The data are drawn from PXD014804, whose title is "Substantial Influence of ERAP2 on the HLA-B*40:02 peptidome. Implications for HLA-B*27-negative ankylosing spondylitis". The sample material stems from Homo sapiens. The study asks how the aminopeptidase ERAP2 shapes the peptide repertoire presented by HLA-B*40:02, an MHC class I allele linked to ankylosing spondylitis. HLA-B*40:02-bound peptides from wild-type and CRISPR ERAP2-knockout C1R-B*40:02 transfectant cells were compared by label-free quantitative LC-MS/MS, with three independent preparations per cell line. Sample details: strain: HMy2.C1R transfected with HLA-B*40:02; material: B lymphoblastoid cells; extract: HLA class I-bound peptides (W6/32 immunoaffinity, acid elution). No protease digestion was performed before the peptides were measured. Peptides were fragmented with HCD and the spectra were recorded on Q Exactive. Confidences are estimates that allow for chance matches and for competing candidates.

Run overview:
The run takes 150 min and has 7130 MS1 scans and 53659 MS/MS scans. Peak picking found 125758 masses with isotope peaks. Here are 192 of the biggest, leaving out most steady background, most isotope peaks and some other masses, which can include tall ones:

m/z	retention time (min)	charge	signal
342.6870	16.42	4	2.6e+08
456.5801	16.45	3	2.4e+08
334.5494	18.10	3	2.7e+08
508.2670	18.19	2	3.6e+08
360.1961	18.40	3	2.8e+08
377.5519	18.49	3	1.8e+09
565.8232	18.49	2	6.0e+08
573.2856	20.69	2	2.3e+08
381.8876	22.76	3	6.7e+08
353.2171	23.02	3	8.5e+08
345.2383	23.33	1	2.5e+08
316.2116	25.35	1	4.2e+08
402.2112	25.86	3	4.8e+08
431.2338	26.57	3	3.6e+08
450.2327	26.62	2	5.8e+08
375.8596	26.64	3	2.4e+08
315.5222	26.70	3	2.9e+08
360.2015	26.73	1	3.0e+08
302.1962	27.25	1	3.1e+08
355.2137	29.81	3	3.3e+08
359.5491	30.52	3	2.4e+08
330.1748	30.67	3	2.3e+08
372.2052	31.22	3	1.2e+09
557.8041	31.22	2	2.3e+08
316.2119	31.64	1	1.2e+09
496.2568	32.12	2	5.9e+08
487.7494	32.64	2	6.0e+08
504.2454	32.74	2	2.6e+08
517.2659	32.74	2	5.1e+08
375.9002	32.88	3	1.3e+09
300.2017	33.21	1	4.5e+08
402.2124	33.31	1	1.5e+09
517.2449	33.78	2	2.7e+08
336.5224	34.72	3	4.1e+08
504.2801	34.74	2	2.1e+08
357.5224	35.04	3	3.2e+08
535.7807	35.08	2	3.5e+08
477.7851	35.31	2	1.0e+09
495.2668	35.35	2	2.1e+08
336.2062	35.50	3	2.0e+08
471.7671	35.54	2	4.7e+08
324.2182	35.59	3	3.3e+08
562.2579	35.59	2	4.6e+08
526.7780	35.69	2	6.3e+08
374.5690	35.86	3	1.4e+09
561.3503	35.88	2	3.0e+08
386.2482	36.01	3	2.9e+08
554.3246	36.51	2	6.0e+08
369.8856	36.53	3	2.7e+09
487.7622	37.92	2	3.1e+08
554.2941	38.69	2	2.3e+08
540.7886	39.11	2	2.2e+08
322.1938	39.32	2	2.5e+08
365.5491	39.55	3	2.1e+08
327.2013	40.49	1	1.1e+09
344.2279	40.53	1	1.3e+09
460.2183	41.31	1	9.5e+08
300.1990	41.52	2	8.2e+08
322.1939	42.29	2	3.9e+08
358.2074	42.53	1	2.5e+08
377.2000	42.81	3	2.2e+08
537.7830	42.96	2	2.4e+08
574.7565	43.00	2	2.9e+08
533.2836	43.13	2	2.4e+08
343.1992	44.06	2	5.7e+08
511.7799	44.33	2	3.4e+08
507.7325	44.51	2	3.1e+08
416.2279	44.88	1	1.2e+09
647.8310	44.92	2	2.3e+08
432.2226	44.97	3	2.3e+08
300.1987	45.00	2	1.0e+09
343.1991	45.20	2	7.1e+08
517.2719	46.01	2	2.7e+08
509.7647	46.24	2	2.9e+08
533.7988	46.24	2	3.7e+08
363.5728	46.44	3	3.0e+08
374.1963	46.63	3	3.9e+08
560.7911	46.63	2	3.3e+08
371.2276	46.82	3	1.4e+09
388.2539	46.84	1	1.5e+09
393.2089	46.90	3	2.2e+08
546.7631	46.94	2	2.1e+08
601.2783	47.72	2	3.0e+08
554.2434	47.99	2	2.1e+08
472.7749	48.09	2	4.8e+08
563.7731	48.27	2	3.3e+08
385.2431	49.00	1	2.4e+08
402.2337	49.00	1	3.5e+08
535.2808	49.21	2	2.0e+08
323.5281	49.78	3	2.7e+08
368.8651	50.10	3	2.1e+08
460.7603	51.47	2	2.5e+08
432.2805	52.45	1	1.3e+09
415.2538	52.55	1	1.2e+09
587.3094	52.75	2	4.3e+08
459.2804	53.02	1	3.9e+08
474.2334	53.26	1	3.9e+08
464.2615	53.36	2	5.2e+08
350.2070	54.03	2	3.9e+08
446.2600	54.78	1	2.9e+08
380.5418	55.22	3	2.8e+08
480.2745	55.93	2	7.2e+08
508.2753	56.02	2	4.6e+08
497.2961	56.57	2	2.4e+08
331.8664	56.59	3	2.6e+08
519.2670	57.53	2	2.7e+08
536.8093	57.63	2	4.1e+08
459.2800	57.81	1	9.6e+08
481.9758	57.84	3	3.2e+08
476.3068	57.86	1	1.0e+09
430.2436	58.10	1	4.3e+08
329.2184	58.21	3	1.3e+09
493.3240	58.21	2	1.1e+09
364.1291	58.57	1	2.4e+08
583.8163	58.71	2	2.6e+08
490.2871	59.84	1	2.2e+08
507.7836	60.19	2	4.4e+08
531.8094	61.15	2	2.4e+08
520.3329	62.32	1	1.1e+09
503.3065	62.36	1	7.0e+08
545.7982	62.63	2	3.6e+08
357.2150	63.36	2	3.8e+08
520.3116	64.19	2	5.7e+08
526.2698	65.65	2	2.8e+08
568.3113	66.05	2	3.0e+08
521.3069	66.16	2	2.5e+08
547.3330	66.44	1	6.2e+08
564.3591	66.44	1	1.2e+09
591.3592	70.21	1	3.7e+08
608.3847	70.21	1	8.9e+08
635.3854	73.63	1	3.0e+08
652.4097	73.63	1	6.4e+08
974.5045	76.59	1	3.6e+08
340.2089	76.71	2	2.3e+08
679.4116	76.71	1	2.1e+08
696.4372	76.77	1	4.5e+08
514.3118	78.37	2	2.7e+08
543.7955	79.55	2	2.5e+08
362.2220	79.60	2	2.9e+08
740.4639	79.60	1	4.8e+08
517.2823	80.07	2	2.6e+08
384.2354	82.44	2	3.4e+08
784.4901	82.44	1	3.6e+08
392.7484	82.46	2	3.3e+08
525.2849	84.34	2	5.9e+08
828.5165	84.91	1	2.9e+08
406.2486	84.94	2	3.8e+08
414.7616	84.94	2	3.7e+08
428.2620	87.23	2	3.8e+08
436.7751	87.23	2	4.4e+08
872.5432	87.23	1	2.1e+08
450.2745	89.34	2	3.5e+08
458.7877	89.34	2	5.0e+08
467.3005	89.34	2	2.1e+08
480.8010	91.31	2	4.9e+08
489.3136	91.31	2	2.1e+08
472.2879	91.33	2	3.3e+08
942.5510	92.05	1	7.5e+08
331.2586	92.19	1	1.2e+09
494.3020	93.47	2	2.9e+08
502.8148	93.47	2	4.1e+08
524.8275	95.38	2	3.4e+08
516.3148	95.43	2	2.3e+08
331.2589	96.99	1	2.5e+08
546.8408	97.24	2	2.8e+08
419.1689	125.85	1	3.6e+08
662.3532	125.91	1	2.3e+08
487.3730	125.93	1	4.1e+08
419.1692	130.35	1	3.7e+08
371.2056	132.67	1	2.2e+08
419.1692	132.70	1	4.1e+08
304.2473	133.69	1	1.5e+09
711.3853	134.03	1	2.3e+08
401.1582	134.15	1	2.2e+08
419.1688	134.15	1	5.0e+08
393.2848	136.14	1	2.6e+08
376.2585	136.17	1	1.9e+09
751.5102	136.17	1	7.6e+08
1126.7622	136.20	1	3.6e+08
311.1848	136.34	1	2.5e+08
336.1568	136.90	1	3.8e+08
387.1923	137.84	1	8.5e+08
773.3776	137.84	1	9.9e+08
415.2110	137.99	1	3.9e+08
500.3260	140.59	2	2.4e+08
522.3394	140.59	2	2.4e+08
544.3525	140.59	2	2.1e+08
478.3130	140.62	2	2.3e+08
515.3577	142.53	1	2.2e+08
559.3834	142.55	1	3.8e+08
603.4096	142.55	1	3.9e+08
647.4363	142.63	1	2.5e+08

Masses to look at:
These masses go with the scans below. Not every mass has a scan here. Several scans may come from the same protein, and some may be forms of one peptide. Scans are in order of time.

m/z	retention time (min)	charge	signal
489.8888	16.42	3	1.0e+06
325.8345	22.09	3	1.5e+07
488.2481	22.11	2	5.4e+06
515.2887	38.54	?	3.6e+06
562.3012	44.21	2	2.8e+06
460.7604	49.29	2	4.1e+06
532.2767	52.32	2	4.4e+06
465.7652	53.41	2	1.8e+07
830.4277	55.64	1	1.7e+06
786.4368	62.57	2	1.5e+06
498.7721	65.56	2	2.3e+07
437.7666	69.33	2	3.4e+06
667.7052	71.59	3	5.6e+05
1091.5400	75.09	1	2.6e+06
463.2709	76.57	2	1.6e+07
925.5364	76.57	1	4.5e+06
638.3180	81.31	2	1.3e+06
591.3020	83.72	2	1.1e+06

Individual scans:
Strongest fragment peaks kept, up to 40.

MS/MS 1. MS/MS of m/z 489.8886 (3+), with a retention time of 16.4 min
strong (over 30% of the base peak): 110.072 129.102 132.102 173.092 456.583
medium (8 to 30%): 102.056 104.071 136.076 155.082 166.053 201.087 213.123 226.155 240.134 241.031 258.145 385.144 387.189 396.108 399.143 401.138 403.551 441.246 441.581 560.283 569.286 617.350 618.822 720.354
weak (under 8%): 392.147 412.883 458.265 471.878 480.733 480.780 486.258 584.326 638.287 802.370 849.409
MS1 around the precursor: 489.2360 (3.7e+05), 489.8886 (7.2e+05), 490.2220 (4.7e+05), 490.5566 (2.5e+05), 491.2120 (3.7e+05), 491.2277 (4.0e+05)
Annotation: -
Peptide candidates: no reliable match

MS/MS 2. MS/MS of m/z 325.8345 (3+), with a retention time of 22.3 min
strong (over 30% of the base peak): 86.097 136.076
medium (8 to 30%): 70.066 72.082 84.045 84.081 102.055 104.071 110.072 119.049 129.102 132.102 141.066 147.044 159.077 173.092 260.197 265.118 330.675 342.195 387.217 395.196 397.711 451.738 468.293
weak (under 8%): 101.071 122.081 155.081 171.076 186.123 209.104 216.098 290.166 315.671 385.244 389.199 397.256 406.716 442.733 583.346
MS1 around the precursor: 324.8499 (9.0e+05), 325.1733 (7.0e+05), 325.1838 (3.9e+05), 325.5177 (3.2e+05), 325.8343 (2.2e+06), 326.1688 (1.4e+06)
Annotation:
- imm E-H2O, 84.045
- imm K-NH3, 84.081
- imm L/I, 86.097
- imm Q, 101.071
- imm E, 102.055
- imm H, 110.072
- y1, 132.102
- imm Y, 136.076
- AH internal, 209.104
- SQ internal, 216.098
- y2, 260.197
- a2, 265.118
- y5-NH3²⁺, 290.166
- y6²⁺, 342.195
- y3, 397.256
- y7-H2O²⁺, 397.711
- y7²⁺, 406.716
- y4, 468.293
Peptide candidates:
1. YESQAHKL, almost certain, 99%
Source protein: Dolichyl pyrophosphate Man9GlcNAc2 alpha-1,3-glucosyltransferase (ALG6, Q9Y672)

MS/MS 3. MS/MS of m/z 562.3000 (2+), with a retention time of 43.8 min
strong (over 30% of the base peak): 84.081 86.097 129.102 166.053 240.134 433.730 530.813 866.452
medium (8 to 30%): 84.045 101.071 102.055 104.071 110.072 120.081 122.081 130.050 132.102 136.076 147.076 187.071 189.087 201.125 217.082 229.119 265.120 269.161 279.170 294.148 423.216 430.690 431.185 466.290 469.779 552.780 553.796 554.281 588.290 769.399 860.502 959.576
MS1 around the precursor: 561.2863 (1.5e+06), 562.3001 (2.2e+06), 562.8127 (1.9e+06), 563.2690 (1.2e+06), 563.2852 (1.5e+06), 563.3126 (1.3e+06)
Annotation:
- imm E-H2O, 84.045
- imm K-NH3, 84.081
- imm L/I, 86.097
- imm Q, 101.071
- imm E, 102.055
- imm H, 110.072
- imm F, 120.081
- y1, 132.102
- b2-H2O, 240.134
- y2, 279.170
- b8²⁺, 423.216
- y8²⁺, 433.730
- PPQGAH internal, 588.290
- y7, 769.399
- y8, 866.452
Peptide candidates:
1. KEPPQGAHFL, highly likely, 90%
Source protein: Dihydrofolate reductase (DHFR, P00374) (or a close relative)

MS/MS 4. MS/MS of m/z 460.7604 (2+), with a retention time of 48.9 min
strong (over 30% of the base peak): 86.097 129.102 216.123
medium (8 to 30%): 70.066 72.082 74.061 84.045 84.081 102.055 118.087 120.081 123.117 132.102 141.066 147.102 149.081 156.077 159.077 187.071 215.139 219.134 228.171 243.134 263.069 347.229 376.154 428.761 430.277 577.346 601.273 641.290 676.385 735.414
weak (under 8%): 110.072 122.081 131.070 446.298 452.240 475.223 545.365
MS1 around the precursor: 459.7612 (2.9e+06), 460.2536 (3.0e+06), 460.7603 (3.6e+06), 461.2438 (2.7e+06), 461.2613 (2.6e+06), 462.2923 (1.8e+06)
Annotation:
- imm V, 72.082
- imm T, 74.061
- imm K-NH3, 84.081
- imm L/I, 86.097
- y1, 118.087
- y4-NH3²⁺, 215.139
- y2, 219.134
- b2, 263.069
- y3, 347.229
- b3, 376.154
- precursor-CH4SO²⁺, 428.761
- y4, 446.298
- b4, 475.223
- y5, 545.365
Peptide candidates:
1. M(ox)DLVVKTV, almost certain, 99%
Source protein: Intraflagellar transport protein 27 homolog (IFT27, Q9BW83)

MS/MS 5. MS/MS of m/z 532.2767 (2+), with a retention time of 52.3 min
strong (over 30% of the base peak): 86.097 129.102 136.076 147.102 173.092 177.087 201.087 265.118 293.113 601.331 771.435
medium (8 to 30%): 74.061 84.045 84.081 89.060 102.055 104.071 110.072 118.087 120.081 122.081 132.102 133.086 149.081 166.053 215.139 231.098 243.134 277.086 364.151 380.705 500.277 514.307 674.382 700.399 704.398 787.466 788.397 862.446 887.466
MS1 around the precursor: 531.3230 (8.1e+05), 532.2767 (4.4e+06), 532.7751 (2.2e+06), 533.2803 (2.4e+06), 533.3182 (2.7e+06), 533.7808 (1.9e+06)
Annotation:
- imm E-H2O, 84.045
- imm L/I, 86.097
- imm E, 102.055
- y2, 177.087
- b2, 277.086
- precursor-CH4SO²⁺, 500.277
- y6, 674.382
- y7, 787.466
- b6, 788.397
- b7, 887.466
Peptide candidates:
1. M(ox)ELERIVSA, highly likely, 90%
Source protein: CUE domain-containing protein 2 (CUEDC2, Q9H467)
Looks chimeric with: YEAVSPERL, charge 2, m/z 532.27; its peaks: y1 132.102, b2 293.113, b3 364.151, y5 601.331, y6 700.399, y7 771.435

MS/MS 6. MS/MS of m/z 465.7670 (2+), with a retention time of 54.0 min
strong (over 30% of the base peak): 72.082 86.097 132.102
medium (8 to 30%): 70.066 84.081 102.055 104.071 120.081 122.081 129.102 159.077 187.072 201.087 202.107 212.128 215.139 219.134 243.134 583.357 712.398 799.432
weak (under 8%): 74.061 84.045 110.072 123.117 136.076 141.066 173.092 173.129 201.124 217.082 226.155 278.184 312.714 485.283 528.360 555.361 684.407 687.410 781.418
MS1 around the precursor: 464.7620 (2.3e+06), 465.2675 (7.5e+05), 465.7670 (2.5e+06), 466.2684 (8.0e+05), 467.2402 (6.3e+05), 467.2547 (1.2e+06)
Annotation:
- imm E-H2O, 84.045
- imm L/I, 86.097
- imm E, 102.055
- y1, 132.102
- y2-H2O, 201.124
- a2, 215.139
- ES internal, 217.082
- y2, 219.134
- b2, 243.134
- a5, 555.361
- b5, 583.357
- a6, 684.407
- b6, 712.398
- b7-H2O, 781.418
- b7, 799.432
Peptide candidates:
1. LERAIESL, almost certain, 98%
Source protein: Sterol regulatory element-binding protein 2 (SREBF2, Q12772)

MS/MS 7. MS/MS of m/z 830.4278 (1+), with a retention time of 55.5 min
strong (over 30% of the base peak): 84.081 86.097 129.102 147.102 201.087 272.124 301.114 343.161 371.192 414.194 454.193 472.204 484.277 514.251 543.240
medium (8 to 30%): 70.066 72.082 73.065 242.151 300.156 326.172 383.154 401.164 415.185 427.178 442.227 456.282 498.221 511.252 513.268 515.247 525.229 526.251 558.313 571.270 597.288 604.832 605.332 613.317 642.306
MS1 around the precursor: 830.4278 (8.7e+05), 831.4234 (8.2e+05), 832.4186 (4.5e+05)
Annotation:
- imm V, 72.082
- imm L/I, 86.097
- b2, 201.087
- AAV internal, 242.151
- b3, 272.124
- AEAA internal, 343.161
- EAAV internal, 371.192
- b4-H2O, 383.154
- b4, 401.164
- b5-H2O, 454.193
- b5, 472.204
- a6, 515.247
- b6-H2O, 525.229
- b6, 543.240
- b7, 642.306
Peptide candidates:
1. AEAEAAVGL, more likely than not, 80%
2. AEAEAVAVA, less likely, 20%
Different peptides fit this precursor.
Source protein: Zinc finger protein 574 (ZNF574, Q6ZN55), if the peptide is right

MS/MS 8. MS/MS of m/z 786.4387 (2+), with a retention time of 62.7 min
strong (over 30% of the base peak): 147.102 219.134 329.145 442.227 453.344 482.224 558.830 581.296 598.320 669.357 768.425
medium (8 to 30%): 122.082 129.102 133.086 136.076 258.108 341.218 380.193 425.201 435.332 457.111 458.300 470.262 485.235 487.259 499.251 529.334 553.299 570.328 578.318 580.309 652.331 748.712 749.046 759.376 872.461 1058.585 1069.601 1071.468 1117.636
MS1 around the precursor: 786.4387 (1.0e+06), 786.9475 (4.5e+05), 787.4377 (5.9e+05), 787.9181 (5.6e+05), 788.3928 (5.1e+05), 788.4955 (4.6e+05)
Annotation: -
Peptide candidates: no reliable match

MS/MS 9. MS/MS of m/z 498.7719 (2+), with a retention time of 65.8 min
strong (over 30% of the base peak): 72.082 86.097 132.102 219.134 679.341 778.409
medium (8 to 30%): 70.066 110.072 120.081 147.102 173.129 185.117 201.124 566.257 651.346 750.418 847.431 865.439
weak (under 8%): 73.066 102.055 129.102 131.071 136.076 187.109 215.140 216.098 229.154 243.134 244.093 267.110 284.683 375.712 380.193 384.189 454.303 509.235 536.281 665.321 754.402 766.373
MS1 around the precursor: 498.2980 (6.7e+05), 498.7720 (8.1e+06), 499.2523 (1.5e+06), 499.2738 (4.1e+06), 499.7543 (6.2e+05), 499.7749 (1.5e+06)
Annotation:
- imm V, 72.082
- imm L/I, 86.097
- imm E, 102.055
- imm H, 110.072
- y1, 132.102
- VS internal, 187.109
- y2-H2O, 201.124
- a2, 215.140
- y2, 219.134
- b2, 243.134
- EH internal, 267.110
- b3, 380.193
- b4, 509.235
- b5, 566.257
- a6, 651.346
- b6, 679.341
- a7, 750.418
- y7, 754.402
- b7, 778.409
- b8-H2O, 847.431
- b8, 865.439
Peptide candidates:
1. LEHEGLVSL, almost certain, 99%
Source protein: Protein mono-ADP-ribosyltransferase PARP10 (PARP10, Q53GL7)

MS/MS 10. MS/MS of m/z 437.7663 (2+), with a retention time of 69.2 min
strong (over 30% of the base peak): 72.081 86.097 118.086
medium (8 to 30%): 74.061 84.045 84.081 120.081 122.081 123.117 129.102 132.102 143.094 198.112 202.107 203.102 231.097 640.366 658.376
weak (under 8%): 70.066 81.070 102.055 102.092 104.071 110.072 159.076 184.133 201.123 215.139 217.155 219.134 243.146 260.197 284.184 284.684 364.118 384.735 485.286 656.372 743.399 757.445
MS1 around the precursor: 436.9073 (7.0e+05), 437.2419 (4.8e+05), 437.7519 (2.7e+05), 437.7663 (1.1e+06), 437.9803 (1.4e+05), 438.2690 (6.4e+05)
Annotation:
- imm V, 72.081
- imm T, 74.061
- imm K-NH3, 84.081
- imm L/I, 86.097
- y1, 118.086
- LT internal, 215.139
- y2, 217.155
- b6-H2O, 640.366
- b6, 658.376
- b7, 757.445
Peptide candidates:
1. KDILTSVV, less likely, 30%
Source protein: Transcriptional adapter 1 (TADA1, Q96BN2), if the peptide is right

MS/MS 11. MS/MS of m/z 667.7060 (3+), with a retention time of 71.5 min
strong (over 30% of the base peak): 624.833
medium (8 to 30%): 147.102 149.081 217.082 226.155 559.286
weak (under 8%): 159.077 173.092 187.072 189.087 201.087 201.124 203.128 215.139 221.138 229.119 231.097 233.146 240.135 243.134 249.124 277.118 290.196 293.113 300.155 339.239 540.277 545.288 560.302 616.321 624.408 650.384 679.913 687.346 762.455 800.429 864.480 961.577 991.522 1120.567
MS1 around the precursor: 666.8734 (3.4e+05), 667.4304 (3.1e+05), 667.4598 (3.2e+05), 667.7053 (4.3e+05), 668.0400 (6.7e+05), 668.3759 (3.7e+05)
Annotation: -
Peptide candidates: unidentified

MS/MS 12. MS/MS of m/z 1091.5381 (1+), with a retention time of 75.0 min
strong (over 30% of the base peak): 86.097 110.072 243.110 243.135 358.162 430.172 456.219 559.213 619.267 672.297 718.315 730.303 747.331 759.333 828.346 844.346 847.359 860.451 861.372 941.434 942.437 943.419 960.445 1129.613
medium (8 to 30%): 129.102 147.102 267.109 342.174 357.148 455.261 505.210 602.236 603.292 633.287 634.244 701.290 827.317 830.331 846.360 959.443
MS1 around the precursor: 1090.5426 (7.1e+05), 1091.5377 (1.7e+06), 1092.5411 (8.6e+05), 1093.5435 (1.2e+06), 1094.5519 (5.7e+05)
Annotation:
- imm L/I, 86.097
- b2, 243.135
- b3, 358.162
- y4-H2O, 455.261
- NQNV internal, 456.219
- b5-NH3, 602.236
- b5, 619.267
- b6-NH3, 730.303
- b6, 747.331
- b7-NH3, 844.346
- b7, 861.372
- b8-H2O, 942.437
- b8-NH3, 943.419
- b8, 960.445
Peptide candidates:
1. IEDFNQNVL, almost certain, 99%
Source protein: Sterol regulatory element-binding protein 2 (SREBF2, Q12772)

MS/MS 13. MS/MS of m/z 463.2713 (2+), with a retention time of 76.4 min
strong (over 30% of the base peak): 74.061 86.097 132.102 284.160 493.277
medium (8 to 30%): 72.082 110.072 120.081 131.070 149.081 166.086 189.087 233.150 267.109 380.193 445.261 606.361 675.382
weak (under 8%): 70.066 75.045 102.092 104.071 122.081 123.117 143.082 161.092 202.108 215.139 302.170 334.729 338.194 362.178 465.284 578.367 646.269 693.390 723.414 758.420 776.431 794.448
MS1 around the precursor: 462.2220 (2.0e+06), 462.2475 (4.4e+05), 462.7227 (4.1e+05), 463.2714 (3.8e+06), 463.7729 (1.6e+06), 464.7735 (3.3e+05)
Annotation:
- imm T, 74.061
- imm L/I, 86.097
- imm H, 110.072
- y1, 132.102
- ST-CO internal, 161.092
- ST internal, 189.087
- y2-H2O, 215.139
- y2, 233.150
- b2, 267.109
- y3-H2O, 302.170
- b6-H2O²⁺, 338.194
- b3-H2O, 362.178
- b3, 380.193
- a4, 465.284
- b4, 493.277
- a5, 578.367
- b5, 606.361
- b6-H2O, 675.382
- b6, 693.390
- b7-H2O, 776.431
- b7, 794.448
Peptide candidates:
1. HELLISTL, almost certain, 99%
Source protein: Serine/threonine-protein phosphatase 6 regulatory ankyrin repeat subunit C (ANKRD52, Q8NB46)

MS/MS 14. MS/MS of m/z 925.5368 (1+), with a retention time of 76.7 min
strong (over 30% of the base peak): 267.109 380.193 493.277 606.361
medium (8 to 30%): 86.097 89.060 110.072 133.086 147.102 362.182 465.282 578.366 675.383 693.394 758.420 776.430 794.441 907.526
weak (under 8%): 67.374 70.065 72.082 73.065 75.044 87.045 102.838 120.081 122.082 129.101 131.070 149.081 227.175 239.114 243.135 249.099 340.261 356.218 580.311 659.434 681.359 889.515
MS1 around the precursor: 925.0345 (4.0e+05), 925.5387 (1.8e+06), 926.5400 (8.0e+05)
Same neutral mass as scan 13, in a different charge state and at about the same time. Shared peaks include that scan's b2, b3, b4, b5, b6 and b7.
Annotation:
- imm L/I, 86.097
- imm H, 110.072
- LL internal, 227.175
- a2, 239.114
- EL internal, 243.135
- b2, 267.109
- LLI internal, 340.261
- ELL internal, 356.218
- b3, 380.193
- a4, 465.282
- b4, 493.277
- a5, 578.366
- b5, 606.361
- y6, 659.434
- b6-H2O, 675.383
- b6, 693.394
- b7-H2O, 776.430
- b7, 794.441
- precursor-H2O, 907.526
Peptide candidates:
1. HELLISTL, almost certain, 99%
Source protein: Serine/threonine-protein phosphatase 6 regulatory ankyrin repeat subunit C (ANKRD52, Q8NB46)

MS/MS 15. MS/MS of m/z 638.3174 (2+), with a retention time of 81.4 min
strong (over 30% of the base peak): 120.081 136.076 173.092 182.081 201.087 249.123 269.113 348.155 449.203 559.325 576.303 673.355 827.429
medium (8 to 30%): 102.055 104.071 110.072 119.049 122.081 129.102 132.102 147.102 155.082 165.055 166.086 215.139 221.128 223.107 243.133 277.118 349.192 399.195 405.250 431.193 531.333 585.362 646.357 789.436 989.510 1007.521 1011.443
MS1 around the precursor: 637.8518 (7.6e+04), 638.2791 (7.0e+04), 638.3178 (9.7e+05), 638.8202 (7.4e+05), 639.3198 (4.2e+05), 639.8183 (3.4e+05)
Annotation:
- imm E, 102.055
- imm F, 120.081
- imm Y, 136.076
- PG internal, 155.082
- a2, 173.092
- y1, 182.081
- b2, 201.087
- FT-CO internal, 221.128
- FT internal, 249.123
- y2, 269.113
- EF internal, 277.118
- b3, 348.155
- PPPI internal, 405.250
- b4-H2O, 431.193
- b4, 449.203
- PGPPPI internal, 559.325
- y5, 576.303
- y6, 673.355
- y8, 827.429
- b10-H2O, 989.510
- b10, 1007.521
Peptide candidates:
1. AEFTPGPPPISY, almost certain, 99%
Source protein: Zinc finger MIZ domain-containing protein 2 (ZMIZ2, Q8NF64)

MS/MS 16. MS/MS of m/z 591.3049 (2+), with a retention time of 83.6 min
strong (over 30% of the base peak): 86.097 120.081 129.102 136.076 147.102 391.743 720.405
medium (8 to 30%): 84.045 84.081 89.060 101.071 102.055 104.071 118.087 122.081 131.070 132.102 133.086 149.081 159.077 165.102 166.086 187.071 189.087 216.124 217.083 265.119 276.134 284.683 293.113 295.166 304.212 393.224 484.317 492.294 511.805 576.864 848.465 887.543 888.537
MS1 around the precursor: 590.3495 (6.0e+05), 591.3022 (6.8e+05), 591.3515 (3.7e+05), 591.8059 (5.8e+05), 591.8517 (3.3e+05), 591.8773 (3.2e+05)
Annotation:
- imm E-H2O, 84.045
- imm Q, 101.071
- imm E, 102.055
- imm F, 120.081
- a2, 159.077
- y1, 166.086
- b2, 187.071
- y3, 393.224
- y4, 492.294
- y6, 720.405
- y7, 848.465
Peptide candidates:
1. GEFQEVVRAF, highly likely, 90%
Source protein: Protein mono-ADP-ribosyltransferase PARP10 (PARP10, Q53GL7) (or a close relative)

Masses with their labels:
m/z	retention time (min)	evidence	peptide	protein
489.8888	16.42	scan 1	unknown	-
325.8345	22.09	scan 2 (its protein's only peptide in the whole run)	YESQAHKL	ALG6 (rests on one peptide)
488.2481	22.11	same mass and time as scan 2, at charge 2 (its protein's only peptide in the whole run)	YESQAHKL	ALG6 (rests on one peptide)
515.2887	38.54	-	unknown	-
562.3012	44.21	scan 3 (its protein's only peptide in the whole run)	KEPPQGAHFL	DHFR (or a close relative) (rests on one peptide)
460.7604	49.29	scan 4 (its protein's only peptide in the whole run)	M(ox)DLVVKTV	IFT27 (rests on one peptide)
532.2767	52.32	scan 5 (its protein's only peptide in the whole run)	M(ox)ELERIVSA	CUEDC2 (rests on one peptide)
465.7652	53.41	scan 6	LERAIESL	SREBF2
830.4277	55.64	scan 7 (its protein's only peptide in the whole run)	AEAEAAVGL (uncertain)	ZNF574, if the peptide is right (rests on one peptide)
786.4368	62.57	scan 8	unknown	-
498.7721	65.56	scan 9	LEHEGLVSL	PARP10
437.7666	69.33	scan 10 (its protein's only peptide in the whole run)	KDILTSVV (only a guess)	TADA1, if the peptide is right (rests on one peptide)
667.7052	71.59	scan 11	unknown	-
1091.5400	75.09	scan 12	IEDFNQNVL	SREBF2
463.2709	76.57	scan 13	HELLISTL	ANKRD52
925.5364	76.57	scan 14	HELLISTL	ANKRD52
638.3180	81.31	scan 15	AEFTPGPPPISY	ZMIZ2
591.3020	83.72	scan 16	GEFQEVVRAF	PARP10 (or a close relative)

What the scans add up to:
- Scans 6 and 12: 2 peptides of Sterol regulatory element-binding protein 2 (SREBF2, Q12772). These scans cover residues 421-429 and 808-815 of its 1141 residues.
- Scans 9 and 16: 2 peptides of Protein mono-ADP-ribosyltransferase PARP10 (PARP10, Q53GL7). These scans cover residues 357-365 and 828-837 of its 1025 residues. 1 of the peptides could also come from a close relative.